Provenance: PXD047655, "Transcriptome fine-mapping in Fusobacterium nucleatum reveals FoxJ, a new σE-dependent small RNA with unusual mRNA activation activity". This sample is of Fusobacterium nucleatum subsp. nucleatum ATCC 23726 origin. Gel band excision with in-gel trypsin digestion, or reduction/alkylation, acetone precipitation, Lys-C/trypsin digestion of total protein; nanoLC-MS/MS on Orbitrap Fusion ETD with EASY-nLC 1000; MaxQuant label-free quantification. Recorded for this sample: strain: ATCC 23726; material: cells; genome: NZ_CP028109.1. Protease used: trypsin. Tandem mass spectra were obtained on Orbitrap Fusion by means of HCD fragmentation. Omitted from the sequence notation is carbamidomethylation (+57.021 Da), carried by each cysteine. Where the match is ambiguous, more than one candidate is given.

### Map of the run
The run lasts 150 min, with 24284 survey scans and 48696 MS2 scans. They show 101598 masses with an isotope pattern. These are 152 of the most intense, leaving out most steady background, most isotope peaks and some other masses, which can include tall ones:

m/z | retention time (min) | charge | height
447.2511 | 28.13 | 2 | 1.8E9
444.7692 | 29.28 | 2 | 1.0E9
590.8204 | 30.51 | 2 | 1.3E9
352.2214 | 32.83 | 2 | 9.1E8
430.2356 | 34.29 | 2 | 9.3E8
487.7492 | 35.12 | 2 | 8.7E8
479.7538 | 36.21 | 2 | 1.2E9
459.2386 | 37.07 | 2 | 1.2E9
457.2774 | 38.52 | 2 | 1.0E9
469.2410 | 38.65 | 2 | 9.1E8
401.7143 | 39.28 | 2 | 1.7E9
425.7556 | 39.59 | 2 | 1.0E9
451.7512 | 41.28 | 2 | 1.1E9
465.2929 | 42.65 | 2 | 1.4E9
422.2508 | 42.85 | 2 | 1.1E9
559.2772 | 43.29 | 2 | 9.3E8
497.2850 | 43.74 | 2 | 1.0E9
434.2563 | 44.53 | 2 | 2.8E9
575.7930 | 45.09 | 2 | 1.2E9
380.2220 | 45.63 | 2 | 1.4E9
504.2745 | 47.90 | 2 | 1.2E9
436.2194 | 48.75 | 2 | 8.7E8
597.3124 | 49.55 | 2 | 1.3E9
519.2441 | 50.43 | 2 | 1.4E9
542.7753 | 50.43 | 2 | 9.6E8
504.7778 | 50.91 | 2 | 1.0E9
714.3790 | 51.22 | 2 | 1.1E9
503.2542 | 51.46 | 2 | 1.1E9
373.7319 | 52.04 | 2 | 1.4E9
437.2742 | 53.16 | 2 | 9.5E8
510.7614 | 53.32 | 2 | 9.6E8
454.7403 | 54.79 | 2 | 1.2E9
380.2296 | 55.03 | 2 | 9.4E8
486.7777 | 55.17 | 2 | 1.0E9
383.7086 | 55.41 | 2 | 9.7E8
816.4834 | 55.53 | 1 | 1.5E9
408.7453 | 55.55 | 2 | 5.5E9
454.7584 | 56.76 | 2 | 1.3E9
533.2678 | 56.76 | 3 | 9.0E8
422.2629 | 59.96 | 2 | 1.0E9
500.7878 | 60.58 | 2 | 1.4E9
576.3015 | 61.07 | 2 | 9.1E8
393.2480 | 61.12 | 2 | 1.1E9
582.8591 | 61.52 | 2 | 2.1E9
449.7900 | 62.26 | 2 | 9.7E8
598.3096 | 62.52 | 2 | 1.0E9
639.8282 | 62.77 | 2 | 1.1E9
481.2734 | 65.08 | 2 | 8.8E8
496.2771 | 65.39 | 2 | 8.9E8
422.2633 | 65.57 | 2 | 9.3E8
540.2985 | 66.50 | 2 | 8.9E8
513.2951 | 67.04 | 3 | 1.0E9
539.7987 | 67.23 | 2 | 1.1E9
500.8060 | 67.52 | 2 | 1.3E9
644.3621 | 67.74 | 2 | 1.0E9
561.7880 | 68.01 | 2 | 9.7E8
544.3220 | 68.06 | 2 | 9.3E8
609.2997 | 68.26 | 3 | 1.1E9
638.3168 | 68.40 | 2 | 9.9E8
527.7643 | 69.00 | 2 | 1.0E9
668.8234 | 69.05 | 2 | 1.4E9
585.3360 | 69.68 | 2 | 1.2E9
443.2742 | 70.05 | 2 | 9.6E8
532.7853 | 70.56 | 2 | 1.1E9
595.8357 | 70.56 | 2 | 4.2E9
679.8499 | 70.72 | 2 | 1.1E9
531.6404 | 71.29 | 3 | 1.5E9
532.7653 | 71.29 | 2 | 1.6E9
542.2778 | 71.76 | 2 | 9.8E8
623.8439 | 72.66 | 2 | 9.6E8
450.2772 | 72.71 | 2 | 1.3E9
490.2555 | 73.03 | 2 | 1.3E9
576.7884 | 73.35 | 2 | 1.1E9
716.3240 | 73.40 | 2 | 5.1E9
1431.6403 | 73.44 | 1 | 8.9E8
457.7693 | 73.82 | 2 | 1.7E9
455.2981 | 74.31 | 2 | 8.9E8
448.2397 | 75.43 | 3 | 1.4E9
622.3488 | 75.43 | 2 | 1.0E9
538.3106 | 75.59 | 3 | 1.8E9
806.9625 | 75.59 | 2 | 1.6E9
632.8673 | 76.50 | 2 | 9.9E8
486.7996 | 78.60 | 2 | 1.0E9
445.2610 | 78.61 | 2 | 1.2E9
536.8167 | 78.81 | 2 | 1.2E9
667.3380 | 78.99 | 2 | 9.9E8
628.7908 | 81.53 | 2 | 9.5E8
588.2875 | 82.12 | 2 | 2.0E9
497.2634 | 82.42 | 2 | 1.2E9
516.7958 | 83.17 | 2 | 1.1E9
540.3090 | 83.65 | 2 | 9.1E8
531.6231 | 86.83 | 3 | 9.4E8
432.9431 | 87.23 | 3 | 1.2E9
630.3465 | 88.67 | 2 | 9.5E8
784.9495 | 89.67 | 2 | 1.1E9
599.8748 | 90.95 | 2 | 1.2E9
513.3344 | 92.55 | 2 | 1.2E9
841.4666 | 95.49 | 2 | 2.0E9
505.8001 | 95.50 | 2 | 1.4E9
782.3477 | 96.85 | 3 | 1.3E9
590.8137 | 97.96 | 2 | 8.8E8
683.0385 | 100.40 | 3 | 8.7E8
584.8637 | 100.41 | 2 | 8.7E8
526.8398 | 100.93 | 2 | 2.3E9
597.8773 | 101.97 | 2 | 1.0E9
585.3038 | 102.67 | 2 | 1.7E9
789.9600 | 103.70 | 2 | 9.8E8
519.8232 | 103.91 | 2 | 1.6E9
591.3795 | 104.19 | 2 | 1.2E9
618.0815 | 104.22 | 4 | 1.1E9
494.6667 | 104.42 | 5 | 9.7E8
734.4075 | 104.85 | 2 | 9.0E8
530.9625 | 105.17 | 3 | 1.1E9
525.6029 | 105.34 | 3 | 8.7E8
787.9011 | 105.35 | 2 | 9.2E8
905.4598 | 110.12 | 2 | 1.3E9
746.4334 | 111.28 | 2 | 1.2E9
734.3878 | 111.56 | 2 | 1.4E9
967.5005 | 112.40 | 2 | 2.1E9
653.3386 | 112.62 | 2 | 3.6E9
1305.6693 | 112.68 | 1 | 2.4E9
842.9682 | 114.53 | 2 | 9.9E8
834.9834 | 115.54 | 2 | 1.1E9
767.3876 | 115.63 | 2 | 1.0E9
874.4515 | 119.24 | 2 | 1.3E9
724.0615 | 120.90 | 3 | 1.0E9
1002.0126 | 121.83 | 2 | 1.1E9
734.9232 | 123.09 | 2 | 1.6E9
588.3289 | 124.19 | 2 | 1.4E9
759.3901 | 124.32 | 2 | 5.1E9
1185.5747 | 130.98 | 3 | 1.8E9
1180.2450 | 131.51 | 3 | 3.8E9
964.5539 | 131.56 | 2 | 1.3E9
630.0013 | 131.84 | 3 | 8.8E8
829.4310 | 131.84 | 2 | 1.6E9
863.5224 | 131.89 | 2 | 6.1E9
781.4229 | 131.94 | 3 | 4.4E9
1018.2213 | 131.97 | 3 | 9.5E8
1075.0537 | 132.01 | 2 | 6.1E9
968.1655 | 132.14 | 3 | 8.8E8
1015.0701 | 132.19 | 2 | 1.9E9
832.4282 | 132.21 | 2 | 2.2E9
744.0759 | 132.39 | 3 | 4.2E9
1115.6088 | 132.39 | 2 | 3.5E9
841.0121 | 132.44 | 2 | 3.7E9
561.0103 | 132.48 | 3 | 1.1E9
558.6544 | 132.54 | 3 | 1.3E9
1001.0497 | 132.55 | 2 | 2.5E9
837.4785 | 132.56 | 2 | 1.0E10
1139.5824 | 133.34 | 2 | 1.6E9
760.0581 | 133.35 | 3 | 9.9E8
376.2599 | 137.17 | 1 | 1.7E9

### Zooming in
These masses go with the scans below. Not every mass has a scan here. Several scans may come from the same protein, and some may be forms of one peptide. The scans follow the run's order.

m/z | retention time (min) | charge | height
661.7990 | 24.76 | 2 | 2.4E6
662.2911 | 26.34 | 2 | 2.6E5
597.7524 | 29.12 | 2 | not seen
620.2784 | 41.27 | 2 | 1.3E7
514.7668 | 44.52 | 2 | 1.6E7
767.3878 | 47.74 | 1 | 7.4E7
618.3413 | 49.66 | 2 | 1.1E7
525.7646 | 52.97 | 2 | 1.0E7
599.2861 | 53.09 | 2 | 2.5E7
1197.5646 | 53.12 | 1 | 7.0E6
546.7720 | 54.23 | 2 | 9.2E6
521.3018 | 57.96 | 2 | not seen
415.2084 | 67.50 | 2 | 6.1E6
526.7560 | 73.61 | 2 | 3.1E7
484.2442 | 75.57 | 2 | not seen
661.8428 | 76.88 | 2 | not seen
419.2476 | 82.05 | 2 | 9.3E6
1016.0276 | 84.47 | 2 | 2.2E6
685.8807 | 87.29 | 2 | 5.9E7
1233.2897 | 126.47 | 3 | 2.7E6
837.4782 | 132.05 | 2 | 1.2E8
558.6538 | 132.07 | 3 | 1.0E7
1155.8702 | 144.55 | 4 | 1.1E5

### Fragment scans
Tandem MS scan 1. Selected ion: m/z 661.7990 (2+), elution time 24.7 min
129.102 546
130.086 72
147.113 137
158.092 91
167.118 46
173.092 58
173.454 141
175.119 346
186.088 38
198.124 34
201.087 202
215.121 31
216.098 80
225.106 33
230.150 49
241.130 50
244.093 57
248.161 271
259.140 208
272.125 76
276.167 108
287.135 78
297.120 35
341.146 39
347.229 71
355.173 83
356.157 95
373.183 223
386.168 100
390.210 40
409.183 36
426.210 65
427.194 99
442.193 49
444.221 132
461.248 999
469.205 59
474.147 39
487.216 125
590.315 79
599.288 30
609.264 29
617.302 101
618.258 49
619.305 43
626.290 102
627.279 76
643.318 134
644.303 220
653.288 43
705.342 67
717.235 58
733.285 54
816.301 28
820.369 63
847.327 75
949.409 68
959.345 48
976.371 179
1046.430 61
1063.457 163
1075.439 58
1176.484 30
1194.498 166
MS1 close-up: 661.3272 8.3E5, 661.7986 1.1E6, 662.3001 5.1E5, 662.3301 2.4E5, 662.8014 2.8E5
Annotated peaks: 147.113 (y1 +K), 248.161 (y2 +T), 347.229 (y3 +V), 590.315 (y5 +NE), 705.342 (y6 +D), 820.369 (y7 +D), 949.409 (y8 +E), 1063.457 (y9 +N), 1194.498 (y10 +M), 618.258 (b5), 733.285 (b6 +D), 847.327 (b7 +N), 976.371 (b8 +E), 1075.439 (b9 +V), 1176.484 (b10 +T), 129.102 (y1-H2O), 130.086 (y1-NH3), 230.150 (y2-H2O), 1046.430 (y9-NH3), 959.345 (b8-NH3), 653.288 (parent-NH3++), 474.147 (int NEDD)
Suggested sequence: KMNEDDNEVTK
Chance of being right: 0.99
Protein: DUF5105 domain-containing protein (HMPREF0397_0337, D5RAV2)

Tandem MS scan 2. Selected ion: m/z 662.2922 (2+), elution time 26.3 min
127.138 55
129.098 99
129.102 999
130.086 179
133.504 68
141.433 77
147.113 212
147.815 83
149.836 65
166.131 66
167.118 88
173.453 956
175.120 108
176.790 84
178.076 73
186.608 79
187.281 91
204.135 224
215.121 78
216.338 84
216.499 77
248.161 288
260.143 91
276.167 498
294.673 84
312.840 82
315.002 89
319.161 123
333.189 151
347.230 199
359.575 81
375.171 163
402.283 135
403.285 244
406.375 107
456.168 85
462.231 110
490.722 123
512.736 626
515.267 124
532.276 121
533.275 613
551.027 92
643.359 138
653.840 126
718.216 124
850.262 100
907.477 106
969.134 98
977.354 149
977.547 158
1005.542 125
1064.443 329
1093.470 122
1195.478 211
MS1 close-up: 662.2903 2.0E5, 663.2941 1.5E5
Against scan 1, this peptide measures about 0.99 Da heavier. Shared peaks include that scan's y1, y2 and y3. Moved by the same mass: that scan's b8 to 977.354, y9 to 1064.443, y10 to 1195.478.
Annotated peaks: 147.113 (y1 +K), 248.161 (y2 +T), 347.230 (y3 +V), 1064.443 (y9), 1195.478 (y10 +M), 260.143 (b2 +KM), 375.171 (b3 +N[Deamidated]), 977.354 (b8), 129.102 (y1-H2O), 130.086 (y1-NH3)
Suggested sequence: KMN[Deamidated]EDDNEVTK
Chance of being right: 0.95
Alternative assignments: KMNEDDN[Deamidated]EVTK 0.05
These differ only in where the modification sits.
Protein: DUF5105 domain-containing protein (HMPREF0397_0337, D5RAV2)

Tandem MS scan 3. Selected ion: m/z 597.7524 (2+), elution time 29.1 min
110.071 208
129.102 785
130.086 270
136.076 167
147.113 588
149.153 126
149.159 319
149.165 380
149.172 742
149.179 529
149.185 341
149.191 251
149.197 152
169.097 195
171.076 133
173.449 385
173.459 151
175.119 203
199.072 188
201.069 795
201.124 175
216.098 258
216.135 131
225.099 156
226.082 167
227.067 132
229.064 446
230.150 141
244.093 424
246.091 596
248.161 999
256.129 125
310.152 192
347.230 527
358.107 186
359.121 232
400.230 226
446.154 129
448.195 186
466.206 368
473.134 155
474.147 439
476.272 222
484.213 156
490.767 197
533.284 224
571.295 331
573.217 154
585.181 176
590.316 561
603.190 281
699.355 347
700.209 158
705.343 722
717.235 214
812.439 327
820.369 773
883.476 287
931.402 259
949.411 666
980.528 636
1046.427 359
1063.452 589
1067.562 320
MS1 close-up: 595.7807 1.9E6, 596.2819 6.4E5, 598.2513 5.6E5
Compared with scan 1, the neutral mass is about 128.09 Da lighter. Shared peaks include scan 1's y1, y2, y3, y5, y6, y7, y8 and y9.
Annotated peaks: 147.113 (y1 +K), 248.161 (y2 +T), 347.230 (y3 +V), 476.272 (y4 +E), 590.316 (y5 +N), 705.343 (y6 +D), 820.369 (y7 +D), 949.411 (y8 +E), 1063.452 (y9 +N), 246.091 (b2 +MN), 129.102 (y1-H2O), 130.086 (y1-NH3), 230.150 (y2-H2O), 931.402 (y8-H2O), 466.206 (y8-H2O++), 1046.427 (y9-NH3), 229.064 (b2-NH3), 358.107 (b3-NH3), 473.134 (b4-NH3), 359.121 (int NED), 474.147 (int NEDD)
Suggested sequence: MNEDDNEVTK
Chance of being right: 0.99
Protein: DUF5105 domain-containing protein (HMPREF0397_0337, D5RAV2)

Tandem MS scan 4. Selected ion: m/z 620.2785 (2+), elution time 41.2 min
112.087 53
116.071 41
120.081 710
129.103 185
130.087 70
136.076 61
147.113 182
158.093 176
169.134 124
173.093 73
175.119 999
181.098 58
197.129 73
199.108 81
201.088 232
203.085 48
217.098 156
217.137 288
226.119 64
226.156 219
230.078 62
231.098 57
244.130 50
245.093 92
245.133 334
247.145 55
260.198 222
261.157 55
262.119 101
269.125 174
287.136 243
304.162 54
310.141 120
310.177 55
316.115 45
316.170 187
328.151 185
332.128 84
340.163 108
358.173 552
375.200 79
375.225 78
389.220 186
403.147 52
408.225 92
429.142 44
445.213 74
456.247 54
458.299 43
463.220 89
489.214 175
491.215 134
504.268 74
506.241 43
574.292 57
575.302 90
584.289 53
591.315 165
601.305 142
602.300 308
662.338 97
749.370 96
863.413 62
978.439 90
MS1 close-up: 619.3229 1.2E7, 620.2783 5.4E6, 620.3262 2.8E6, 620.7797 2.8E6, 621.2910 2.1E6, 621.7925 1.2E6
Annotated peaks: 147.113 (y1 +K), 260.198 (y2 +I), 375.225 (y3 +D), 504.268 (y4 +E), 575.302 (y5 +A), 662.338 (y6 +S), 749.370 (y7 +S), 863.413 (y8 +N), 978.439 (y9 +D), 262.119 (b2 +FN), 129.103 (y1-H2O), 130.087 (y1-NH3), 245.093 (b2-NH3), 316.115 (int AED), 403.147 (int SAED), 120.081 (imm F)
Suggested sequence: FNDNSSAEDIK
Chance of being right: 0.99
Protein: S1 RNA binding domain protein (HMPREF0397_0177, D5RAE2)

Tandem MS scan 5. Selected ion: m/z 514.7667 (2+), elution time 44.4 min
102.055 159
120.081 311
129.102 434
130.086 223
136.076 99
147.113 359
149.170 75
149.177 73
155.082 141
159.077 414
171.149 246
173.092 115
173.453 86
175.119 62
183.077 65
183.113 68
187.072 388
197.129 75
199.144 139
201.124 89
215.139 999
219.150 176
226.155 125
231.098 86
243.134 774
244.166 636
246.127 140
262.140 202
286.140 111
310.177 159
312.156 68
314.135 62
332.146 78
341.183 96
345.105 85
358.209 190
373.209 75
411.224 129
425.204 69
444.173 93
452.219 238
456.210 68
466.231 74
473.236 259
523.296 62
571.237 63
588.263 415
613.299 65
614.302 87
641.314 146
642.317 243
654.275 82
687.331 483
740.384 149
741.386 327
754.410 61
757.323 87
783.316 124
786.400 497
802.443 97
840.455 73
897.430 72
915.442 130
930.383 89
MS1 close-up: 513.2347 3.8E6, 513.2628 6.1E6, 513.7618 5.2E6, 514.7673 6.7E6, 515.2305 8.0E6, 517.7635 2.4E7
Annotated peaks: 147.113 (y1 +K), 244.166 (y2 +P), 358.209 (y3 +N), 473.236 (y4 +D), 588.263 (y5 +D), 687.331 (y6 +V), 786.400 (y7 +V), 915.442 (y8 +E), 243.134 (b2 +LE), 129.102 (y1-H2O), 130.086 (y1-NH3), 226.155 (y2-H2O), 341.183 (y3-NH3), 456.210 (y4-NH3), 571.237 (y5-NH3), 897.430 (y8-H2O), 215.139 (a2), 171.149 (int VV-CO), 199.144 (int VV), 345.105 (int DDN), 444.173 (int VDDN), 102.055 (imm E)
Suggested sequence: LEVVDDNPK
Chance of being right: 0.99
Protein: S1 RNA binding domain protein (HMPREF0397_0177, D5RAE2)
Further peaks fit a co-eluting peptide: DAVVTETYK (2+, m/z 513.26): 187.072 (b2), 286.140 (b3), 310.177 (y2), 411.224 (y3), 641.314 (y5), 740.384 (y6)

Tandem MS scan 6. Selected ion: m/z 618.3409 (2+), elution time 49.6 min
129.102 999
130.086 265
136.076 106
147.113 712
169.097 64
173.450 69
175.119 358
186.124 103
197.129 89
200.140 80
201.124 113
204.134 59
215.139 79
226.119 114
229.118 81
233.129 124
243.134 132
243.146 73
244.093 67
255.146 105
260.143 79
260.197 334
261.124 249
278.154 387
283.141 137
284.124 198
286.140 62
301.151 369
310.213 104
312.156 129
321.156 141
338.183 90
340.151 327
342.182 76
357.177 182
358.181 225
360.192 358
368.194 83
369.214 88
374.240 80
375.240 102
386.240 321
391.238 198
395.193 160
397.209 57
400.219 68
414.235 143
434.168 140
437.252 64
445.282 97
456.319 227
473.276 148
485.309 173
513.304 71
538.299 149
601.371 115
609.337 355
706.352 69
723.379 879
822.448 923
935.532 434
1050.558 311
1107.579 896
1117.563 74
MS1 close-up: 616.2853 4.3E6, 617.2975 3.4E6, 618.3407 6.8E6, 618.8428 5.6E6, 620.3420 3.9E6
Annotated peaks: 175.119 (y1 +R), 338.183 (y2 +Y), 437.252 (y3 +V), 538.299 (y4 +T), 609.337 (y5 +A), 723.379 (y6 +N), 822.448 (y7 +V), 935.532 (y8 +I), 1050.558 (y9 +D), 1107.579 (y10 +G), 186.124 (b2 +KG), 301.151 (b3 +D), 414.235 (b4 +I), 513.304 (b5 +V), 400.219 (b8++ +NAT), 321.156 (y2-NH3), 706.352 (y6-NH3), 169.097 (b2-NH3), 283.141 (b3-H2O), 284.124 (b3-NH3), 397.209 (b4-NH3), 386.240 (a4), 485.309 (a5), 201.124 (int TV), 229.118 (int DI), 286.140 (int GDI), 136.076 (imm Y)
Suggested sequence: KGDIVNATVYR
Chance of being right: 0.99
Protein: S1 RNA binding domain protein (HMPREF0397_0177, D5RAE2)

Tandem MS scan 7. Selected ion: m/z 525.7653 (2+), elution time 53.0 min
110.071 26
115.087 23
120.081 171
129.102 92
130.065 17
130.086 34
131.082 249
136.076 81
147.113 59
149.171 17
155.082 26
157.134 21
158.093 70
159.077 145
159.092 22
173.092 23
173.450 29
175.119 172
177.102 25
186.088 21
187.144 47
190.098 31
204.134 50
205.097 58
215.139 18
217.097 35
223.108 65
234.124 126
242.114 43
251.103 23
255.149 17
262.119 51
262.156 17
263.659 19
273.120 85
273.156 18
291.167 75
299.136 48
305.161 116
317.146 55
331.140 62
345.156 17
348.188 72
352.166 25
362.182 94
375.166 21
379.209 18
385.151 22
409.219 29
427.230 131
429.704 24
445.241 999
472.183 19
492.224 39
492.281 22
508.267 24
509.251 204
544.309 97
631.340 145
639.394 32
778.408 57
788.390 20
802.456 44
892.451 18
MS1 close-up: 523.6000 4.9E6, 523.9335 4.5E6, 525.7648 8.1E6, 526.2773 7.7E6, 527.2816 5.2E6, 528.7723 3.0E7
Annotated peaks: 147.113 (y1 +K), 204.134 (y2 +G), 291.167 (y3 +S), 348.188 (y4 +G), 445.241 (y5 +P), 544.309 (y6 +V), 631.340 (y7 +S), 778.408 (y8 +F), 892.451 (y9 +N), 159.077 (b2 +SA), 273.120 (b3 +N), 129.102 (y1-H2O), 130.086 (y1-NH3), 273.156 (y3-H2O), 427.230 (y5-H2O), 131.082 (a2), 155.082 (int PG), 158.093 (int AN-CO), 186.088 (int AN), 234.124 (int NF-CO), 242.114 (int PGS), 262.119 (int NF), 299.136 (int PGSG), 120.081 (imm F)
Suggested sequence: SANFSVPGSGK
Chance of being right: 0.99
Protein: Helicase C-terminal domain protein (HMPREF0397_1790, D5RF05)

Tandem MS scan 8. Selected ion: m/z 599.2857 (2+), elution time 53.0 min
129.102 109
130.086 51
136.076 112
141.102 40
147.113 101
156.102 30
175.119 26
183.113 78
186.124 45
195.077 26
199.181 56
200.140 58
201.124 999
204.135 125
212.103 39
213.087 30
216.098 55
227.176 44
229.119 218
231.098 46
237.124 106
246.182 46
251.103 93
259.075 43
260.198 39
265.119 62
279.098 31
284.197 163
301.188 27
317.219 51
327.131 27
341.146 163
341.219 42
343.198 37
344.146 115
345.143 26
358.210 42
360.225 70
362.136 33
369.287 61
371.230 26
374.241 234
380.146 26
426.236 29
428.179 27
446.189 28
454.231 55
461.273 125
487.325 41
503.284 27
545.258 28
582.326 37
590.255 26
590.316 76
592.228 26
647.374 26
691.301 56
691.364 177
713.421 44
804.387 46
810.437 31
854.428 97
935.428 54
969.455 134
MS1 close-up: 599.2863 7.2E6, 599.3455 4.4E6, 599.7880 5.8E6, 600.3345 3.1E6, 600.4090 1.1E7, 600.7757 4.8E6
Annotated peaks: 147.113 (y1 +K), 246.182 (y2 +V), 360.225 (y3 +N), 461.273 (y4 +T), 590.316 (y5 +E), 691.364 (y6 +T), 854.428 (y7 +Y), 969.455 (y8 +D), 229.119 (b2 +DL), 344.146 (b3 +D), 129.102 (y1-H2O), 130.086 (y1-NH3), 343.198 (y3-NH3), 201.124 (a2), 213.087 (int TE-H2O), 216.098 (int TN), 231.098 (int TE), 237.124 (int YT-CO), 251.103 (int DY-CO), 265.119 (int YT), 279.098 (int DY), 327.131 (int ETN-H2O), 345.143 (int ETN), 362.136 (int DYT-H2O), 380.146 (int DYT), 446.189 (int TETN), 136.076 (imm Y)
Suggested sequence: DLDYTETNVK
Chance of being right: 0.99
Protein: DUF5105 domain-containing protein (HMPREF0397_0337, D5RAV2)

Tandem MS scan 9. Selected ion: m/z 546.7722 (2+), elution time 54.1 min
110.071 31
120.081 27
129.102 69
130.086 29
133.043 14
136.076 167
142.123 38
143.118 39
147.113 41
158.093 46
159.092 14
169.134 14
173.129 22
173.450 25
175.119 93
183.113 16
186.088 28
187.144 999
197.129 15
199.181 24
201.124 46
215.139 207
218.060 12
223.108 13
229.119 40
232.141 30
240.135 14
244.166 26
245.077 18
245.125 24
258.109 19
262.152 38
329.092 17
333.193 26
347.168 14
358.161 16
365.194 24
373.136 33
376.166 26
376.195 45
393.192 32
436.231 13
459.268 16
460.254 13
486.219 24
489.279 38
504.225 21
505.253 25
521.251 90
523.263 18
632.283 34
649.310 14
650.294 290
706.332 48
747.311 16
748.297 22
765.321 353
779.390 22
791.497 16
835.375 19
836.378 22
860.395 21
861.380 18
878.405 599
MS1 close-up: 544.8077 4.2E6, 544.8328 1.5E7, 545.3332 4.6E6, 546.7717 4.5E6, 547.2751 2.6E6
Annotated peaks: 175.119 (y1 +R), 262.152 (y2 +S), 393.192 (y3 +M), 521.251 (y4 +Q), 650.294 (y5 +E), 765.321 (y6 +D), 878.405 (y7 +I), 215.139 (b2 +TI), 158.093 (y1-NH3), 245.125 (y2-NH3), 376.166 (y3-NH3), 504.225 (y4-NH3), 632.283 (y5-H2O), 747.311 (y6-H2O), 748.297 (y6-NH3), 860.395 (y7-H2O), 861.380 (y7-NH3), 197.129 (b2-H2O), 187.144 (a2), 201.124 (int ID-CO), 229.119 (int ID), 245.077 (int DE), 258.109 (int EQ), 358.161 (int IDE), 373.136 (int DEQ), 486.219 (int IDEQ)
Suggested sequence: TIIDEQMSR
Chance of being right: 0.99
Protein: Helicase C-terminal domain protein (HMPREF0397_1790, D5RF05)

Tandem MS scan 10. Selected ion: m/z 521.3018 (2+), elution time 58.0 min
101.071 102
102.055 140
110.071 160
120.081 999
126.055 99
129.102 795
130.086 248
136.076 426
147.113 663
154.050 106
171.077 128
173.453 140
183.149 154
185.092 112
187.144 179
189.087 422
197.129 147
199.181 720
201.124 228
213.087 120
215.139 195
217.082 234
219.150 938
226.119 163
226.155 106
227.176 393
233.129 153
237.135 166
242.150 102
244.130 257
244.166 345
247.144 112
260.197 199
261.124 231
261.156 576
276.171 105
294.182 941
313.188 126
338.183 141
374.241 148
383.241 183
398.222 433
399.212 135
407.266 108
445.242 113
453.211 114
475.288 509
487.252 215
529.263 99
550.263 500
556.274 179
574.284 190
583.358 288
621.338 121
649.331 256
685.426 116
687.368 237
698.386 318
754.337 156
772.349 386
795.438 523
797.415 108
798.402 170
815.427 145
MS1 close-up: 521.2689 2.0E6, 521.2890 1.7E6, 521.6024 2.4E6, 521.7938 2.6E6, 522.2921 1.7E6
Annotated peaks: 147.113 (y1 +K), 244.166 (y2 +P), 445.242 (y4 +SN), 574.284 (y5 +E), 687.368 (y6 +L), 815.427 (y7 +Q), 227.176 (b2 +LL), 129.102 (y1-H2O), 130.086 (y1-NH3), 226.155 (y2-H2O), 556.274 (y5-H2O), 797.415 (y7-H2O), 798.402 (y7-NH3), 399.212 (y7-H2O++), 199.181 (a2), 101.071 (imm Q), 102.055 (imm E)
Suggested sequence: LLQLESNPK
Chance of being right: 0.99
Protein: Helicase C-terminal domain protein (HMPREF0397_1790, D5RF05)

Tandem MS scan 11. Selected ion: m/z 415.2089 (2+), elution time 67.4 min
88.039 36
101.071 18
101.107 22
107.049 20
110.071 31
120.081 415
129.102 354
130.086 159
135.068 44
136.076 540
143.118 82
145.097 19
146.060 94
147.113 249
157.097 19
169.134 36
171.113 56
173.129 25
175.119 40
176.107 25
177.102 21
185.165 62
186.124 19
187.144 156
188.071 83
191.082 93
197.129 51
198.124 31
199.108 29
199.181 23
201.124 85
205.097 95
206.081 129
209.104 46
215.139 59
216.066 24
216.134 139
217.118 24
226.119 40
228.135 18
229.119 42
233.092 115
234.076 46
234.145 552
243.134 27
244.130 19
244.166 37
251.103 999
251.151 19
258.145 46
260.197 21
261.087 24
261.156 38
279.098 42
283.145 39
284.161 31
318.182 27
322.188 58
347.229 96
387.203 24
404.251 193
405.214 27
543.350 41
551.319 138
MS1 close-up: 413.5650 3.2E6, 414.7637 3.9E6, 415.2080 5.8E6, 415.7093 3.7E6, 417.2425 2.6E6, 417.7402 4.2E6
Annotated peaks: 147.113 (y1 +K), 234.145 (y2 +S), 347.229 (y3 +I), 404.251 (y4 +G), 551.319 (y5 +F), 279.098 (b2 +DY), 129.102 (y1-H2O), 130.086 (y1-NH3), 216.134 (y2-H2O), 217.118 (y2-NH3), 261.087 (b2-H2O), 88.039 (a1), 251.103 (a2), 143.118 (int GI-CO), 171.113 (int GI), 173.129 (int IS-CO), 177.102 (int FG-CO), 201.124 (int IS), 205.097 (int FG), 258.145 (int GIS), 318.182 (int FGI), 405.214 (int FGIS), 101.107 (imm K), 120.081 (imm F), 136.076 (imm Y)
Suggested sequence: DYFGISK
Chance of being right: 0.85
Protein: S1 RNA binding domain protein (HMPREF0397_0177, D5RAE2)

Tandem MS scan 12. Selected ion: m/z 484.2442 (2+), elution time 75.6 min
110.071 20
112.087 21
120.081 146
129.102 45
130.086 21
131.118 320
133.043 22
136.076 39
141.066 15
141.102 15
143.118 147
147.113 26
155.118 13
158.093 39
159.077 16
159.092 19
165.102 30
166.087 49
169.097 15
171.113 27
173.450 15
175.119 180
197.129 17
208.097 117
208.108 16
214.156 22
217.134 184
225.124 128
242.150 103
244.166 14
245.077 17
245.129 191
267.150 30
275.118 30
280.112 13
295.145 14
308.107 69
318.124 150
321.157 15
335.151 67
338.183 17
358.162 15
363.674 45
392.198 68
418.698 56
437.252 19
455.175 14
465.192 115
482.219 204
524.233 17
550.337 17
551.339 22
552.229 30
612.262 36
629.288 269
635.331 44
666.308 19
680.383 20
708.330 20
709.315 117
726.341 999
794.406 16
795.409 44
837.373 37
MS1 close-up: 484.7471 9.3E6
Annotated peaks: 175.119 (y1 +R), 335.151 (y2 +C), 482.219 (y3 +F), 629.288 (y4 +F), 726.341 (y5 +P), 363.674 (y5++), 242.150 (b2 +IQ), 158.093 (y1-NH3), 318.124 (y2-NH3), 465.192 (y3-NH3), 612.262 (y4-NH3), 709.315 (y5-NH3), 837.373 (y6-NH3), 225.124 (b2-NH3), 214.156 (a2), 217.134 (int PF-CO), 245.129 (int PF), 267.150 (int FF-CO), 280.112 (int FC-CO), 295.145 (int FF), 308.107 (int FC), 392.198 (int PFF), 455.175 (int FFC), 552.229 (int PFFC), 112.087 (imm R-NH3), 120.081 (imm F), 133.043 (imm C(cam))
Suggested sequence: IQPFFCR
Chance of being right: 0.99
Protein: Helicase C-terminal domain protein (HMPREF0397_1790, D5RF05)

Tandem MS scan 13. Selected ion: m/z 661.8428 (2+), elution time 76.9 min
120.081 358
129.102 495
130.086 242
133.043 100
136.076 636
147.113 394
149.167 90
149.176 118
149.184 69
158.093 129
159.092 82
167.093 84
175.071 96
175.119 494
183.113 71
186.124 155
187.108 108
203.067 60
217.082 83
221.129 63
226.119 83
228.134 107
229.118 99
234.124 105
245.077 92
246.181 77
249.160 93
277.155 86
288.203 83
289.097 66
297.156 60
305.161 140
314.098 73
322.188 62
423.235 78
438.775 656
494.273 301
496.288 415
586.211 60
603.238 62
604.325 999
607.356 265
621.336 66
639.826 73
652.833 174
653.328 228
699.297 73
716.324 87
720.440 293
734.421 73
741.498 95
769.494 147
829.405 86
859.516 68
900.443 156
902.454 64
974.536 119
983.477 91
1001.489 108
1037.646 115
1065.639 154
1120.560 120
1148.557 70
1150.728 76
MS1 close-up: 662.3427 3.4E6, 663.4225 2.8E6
Annotated peaks: 175.119 (y1 +R), 322.188 (y2 +F), 423.235 (y3 +T), 494.273 (y4 +A), 607.356 (y5 +I), 720.440 (y6 +L), 438.775 (y7++ +R), 496.288 (y8++ +D), 604.325 (y10++ +SE), 203.067 (b2 +DS), 603.238 (b5 +EDR), 716.324 (b6 +L), 829.405 (b7 +I), 900.443 (b8 +A), 1001.489 (b9 +T), 1148.557 (b10 +F), 158.093 (y1-NH3), 305.161 (y2-NH3), 859.516 (y7-NH3), 974.536 (y8-NH3), 314.098 (b3-H2O), 586.211 (b5-NH3), 699.297 (b6-NH3), 983.477 (b9-H2O), 175.071 (a2), 1120.560 (a10), 652.833 (parent-H2O++), 653.328 (parent-NH3++), 217.082 (int SE), 245.077 (int ED), 120.081 (imm F)
Suggested sequence: DSEDRLIATFR
Chance of being right: 0.90
Protein: S1 RNA binding domain protein (HMPREF0397_0177, D5RAE2)

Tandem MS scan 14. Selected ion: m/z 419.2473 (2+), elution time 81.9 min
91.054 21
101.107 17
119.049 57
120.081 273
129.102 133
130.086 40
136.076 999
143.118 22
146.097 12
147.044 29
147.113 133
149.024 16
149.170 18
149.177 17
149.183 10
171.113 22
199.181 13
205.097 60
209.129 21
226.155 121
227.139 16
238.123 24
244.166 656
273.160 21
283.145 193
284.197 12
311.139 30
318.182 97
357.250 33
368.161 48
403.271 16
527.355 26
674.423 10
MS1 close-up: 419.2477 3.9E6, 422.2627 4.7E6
Annotated peaks: 147.113 (y1 +K), 244.166 (y2 +P), 357.250 (y3 +I), 527.355 (y5 +GL), 674.423 (y6 +F), 311.139 (b2 +YF), 368.161 (b3 +G), 129.102 (y1-H2O), 130.086 (y1-NH3), 226.155 (y2-H2O), 227.139 (y2-NH3), 283.145 (a2), 143.118 (int GL-CO), 171.113 (int GL), 205.097 (int FG), 284.197 (int GLI), 318.182 (int FGL), 101.107 (imm K), 120.081 (imm F), 136.076 (imm Y)
Suggested sequence: YFGLIPK
Chance of being right: 0.99
Protein: S1 RNA binding domain protein (HMPREF0397_0177, D5RAE2)

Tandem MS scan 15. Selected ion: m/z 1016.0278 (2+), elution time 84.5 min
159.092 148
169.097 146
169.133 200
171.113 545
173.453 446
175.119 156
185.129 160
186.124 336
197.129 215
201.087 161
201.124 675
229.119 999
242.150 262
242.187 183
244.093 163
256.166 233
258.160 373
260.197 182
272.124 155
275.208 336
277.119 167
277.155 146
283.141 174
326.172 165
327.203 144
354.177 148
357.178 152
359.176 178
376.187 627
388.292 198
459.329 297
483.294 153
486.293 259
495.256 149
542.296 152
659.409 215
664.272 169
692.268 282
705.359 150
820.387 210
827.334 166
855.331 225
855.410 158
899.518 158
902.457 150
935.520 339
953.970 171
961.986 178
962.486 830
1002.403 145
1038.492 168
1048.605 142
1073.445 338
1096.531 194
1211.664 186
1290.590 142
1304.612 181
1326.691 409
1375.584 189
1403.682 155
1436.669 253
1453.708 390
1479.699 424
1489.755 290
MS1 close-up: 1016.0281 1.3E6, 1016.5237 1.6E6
Annotated peaks: none made
Suggested sequence: unknown

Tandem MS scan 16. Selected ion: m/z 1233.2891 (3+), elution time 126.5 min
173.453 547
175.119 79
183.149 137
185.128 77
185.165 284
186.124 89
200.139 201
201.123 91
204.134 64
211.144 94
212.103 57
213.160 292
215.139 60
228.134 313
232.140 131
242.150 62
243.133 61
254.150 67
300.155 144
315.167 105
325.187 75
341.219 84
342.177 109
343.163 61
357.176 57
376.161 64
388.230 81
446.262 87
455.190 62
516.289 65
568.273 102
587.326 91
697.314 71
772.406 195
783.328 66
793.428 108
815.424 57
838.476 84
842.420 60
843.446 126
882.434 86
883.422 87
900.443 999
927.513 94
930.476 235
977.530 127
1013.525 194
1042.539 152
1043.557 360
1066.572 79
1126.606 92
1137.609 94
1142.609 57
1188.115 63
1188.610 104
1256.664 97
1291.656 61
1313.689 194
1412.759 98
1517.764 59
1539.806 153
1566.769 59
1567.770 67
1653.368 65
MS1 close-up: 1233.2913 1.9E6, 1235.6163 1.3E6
Annotated peaks: 204.134 (y2 +GK), 446.262 (y4 +LE), 900.443 (y8), 1013.525 (y9 +L), 1126.606 (y10 +L), 213.160 (b2 +LV), 186.124 (y2-H2O), 315.167 (y3-H2O), 882.434 (y8-H2O), 883.422 (y8-NH3), 185.165 (a2), 228.134 (int VGA), 300.155 (int LEG), 325.187 (int LPN), 341.219 (int NIL), 342.177 (int INN), 343.163 (int DNI), 357.176 (int NEL), 376.161 (int NNF), 455.190 (int PNNE), 568.273 (int PNNEL), 697.314 (int PNNELE)
Suggested sequence: LVINNFSSVGAYLFAGTDDDKDNILLPNNELEGK isolated at M+2
Chance of being right: 0.25
Alternative assignments: LVINNFSSVGAYLFAGTDDDKDNILLPNNEIEGK isolated at M+2 0.25
These differ only by I and L, which have the same mass.
Protein: S1 RNA binding domain protein (HMPREF0397_0177, D5RAE2), if the peptide is right

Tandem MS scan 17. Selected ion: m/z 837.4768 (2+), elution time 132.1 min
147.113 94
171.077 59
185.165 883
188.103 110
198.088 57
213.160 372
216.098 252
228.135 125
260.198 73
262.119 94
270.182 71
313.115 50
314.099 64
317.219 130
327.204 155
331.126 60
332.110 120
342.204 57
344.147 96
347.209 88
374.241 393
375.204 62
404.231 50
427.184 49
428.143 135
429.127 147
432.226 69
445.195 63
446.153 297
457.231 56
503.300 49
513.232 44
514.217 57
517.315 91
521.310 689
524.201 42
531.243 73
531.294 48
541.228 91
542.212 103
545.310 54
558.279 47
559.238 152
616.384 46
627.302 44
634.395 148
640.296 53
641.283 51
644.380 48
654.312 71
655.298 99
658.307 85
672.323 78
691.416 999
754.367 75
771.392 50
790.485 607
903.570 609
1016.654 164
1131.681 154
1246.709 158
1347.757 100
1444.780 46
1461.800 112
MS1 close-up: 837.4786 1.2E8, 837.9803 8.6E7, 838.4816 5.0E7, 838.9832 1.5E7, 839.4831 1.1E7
Annotated peaks: 147.113 (y1 +K), 260.198 (y2 +L), 317.219 (y3 +G), 374.241 (y4 +G), 521.310 (y5 +F), 634.395 (y6 +I), 691.416 (y7 +G), 790.485 (y8 +V), 903.570 (y9 +L), 1016.654 (y10 +I), 1131.681 (y11 +D), 1246.709 (y12 +D), 1347.757 (y13 +T), 1461.800 (y14 +N), 213.160 (b2 +VI), 327.204 (b3 +N), 658.307 (b6 +TDD), 771.392 (b7 +I), 1444.780 (y14-NH3), 640.296 (b6-H2O), 641.283 (b6-NH3), 754.367 (b7-NH3), 185.165 (a2), 188.103 (int NT-CO), 198.088 (int NT-H2O), 216.098 (int NT), 228.135 (int IN), 262.119 (int FGG), 270.182 (int LVG), 313.115 (int NTD-H2O), 314.099 (int TDD-H2O), 331.126 (int NTD), 332.110 (int TDD), 342.204 (int DIL), 344.147 (int DDI), 375.204 (int GIFG), 445.195 (int TDDI), 446.153 (int NTDD), 457.231 (int DDIL)
Suggested sequence: VINTDDILVGIFGGLK
Chance of being right: 0.99
Protein: DUF5105 domain-containing protein (HMPREF0397_0337, D5RAV2)

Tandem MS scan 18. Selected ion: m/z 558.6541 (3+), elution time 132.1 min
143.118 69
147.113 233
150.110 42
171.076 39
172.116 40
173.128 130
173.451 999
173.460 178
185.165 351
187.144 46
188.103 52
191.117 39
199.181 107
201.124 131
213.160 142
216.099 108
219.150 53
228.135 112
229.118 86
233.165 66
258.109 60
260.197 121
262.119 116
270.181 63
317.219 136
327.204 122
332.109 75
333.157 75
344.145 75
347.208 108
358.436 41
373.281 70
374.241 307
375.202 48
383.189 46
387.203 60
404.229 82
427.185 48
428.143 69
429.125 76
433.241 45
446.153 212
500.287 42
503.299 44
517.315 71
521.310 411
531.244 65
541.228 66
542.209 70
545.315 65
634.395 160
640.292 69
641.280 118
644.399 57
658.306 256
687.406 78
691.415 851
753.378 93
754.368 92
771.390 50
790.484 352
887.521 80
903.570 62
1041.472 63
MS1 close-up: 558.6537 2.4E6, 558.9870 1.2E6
Same neutral mass as scan 17, at another charge and at about the same time. Shared peaks include that scan's y2, y3, y4, y5, y6, y7, y8 and y9.
Annotated peaks: 147.113 (y1 +K), 260.197 (y2 +L), 317.219 (y3 +G), 374.241 (y4 +G), 521.310 (y5 +F), 634.395 (y6 +I), 691.415 (y7 +G), 790.484 (y8 +V), 903.570 (y9 +L), 213.160 (b2 +VI), 327.204 (b3 +N), 658.306 (b6 +TDD), 771.390 (b7 +I), 640.292 (b6-H2O), 641.280 (b6-NH3), 753.378 (b7-H2O), 754.368 (b7-NH3), 185.165 (a2), 188.103 (int NT-CO), 201.124 (int DI-CO), 216.099 (int NT), 228.135 (int IN), 229.118 (int DI), 262.119 (int FGG), 270.181 (int LVG), 332.109 (int TDD), 344.145 (int DDI), 375.202 (int GIFG), 446.153 (int NTDD)
Suggested sequence: VINTDDILVGIFGGLK
Chance of being right: 0.99
Protein: DUF5105 domain-containing protein (HMPREF0397_0337, D5RAV2)

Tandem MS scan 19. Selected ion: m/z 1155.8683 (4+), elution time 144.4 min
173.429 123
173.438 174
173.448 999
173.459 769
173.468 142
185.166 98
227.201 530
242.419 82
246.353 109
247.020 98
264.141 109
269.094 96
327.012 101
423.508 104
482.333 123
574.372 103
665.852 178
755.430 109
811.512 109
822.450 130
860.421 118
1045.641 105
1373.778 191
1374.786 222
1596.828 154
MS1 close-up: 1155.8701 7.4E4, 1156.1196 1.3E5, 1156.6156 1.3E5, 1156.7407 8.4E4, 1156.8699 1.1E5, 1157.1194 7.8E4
Annotated peaks: none made
Suggested sequence: none found

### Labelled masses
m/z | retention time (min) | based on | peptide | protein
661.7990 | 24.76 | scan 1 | KMNEDDNEVTK | DUF5105 domain-containing protein (D5RAV2)
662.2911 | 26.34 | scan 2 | KMN[Deamidated]EDDNEVTK (site uncertain) | DUF5105 domain-containing protein (D5RAV2)
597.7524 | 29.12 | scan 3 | MNEDDNEVTK | DUF5105 domain-containing protein (D5RAV2)
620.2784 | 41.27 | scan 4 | FNDNSSAEDIK | S1 RNA binding domain protein (D5RAE2)
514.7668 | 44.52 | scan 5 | LEVVDDNPK | S1 RNA binding domain protein (D5RAE2)
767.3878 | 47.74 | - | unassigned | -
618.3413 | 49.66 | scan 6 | KGDIVNATVYR | S1 RNA binding domain protein (D5RAE2)
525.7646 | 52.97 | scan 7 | SANFSVPGSGK | Helicase C-terminal domain protein (D5RF05)
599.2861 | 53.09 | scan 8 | DLDYTETNVK | DUF5105 domain-containing protein (D5RAV2)
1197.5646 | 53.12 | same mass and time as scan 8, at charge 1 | DLDYTETNVK | DUF5105 domain-containing protein (D5RAV2)
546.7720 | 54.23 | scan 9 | TIIDEQMSR | Helicase C-terminal domain protein (D5RF05)
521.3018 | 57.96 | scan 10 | LLQLESNPK | Helicase C-terminal domain protein (D5RF05)
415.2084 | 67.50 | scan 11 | DYFGISK | S1 RNA binding domain protein (D5RAE2)
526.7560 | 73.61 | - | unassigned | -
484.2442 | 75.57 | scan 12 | IQPFFCR | Helicase C-terminal domain protein (D5RF05)
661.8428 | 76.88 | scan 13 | DSEDRLIATFR | S1 RNA binding domain protein (D5RAE2)
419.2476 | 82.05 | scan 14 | YFGLIPK | S1 RNA binding domain protein (D5RAE2)
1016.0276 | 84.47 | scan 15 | unassigned | -
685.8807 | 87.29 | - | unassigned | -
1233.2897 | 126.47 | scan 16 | LVINNFSSVGAYLFAGTDDDKDNILLPNNELEGK isolated at M+2 (only a guess) | S1 RNA binding domain protein (D5RAE2), if the peptide is right
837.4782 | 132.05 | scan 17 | VINTDDILVGIFGGLK | DUF5105 domain-containing protein (D5RAV2)
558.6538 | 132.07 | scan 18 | VINTDDILVGIFGGLK | DUF5105 domain-containing protein (D5RAV2)
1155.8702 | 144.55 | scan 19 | unassigned | -

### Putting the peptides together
- Scans 1, 2, 3, 8, 17 and 18: 4 peptides of DUF5105 domain-containing protein (HMPREF0397_0337, D5RAV2). These scans cover residues 43-53, 126-135 and 147-162 of its 170 residues.
- Scans 4, 5, 6, 11, 13 and 14: 6 peptides of S1 RNA binding domain protein (HMPREF0397_0177, D5RAE2). These scans cover residues 58-68, 80-88, 148-158, 173-179 and 237-254 of its 281 residues. Scan 16 may belong here too.
- Scans 7, 9, 10 and 12: 4 peptides of Helicase C-terminal domain protein (HMPREF0397_1790, D5RF05). These scans cover residues 121-129, 148-158, 339-345 and 392-400 of its 628 residues.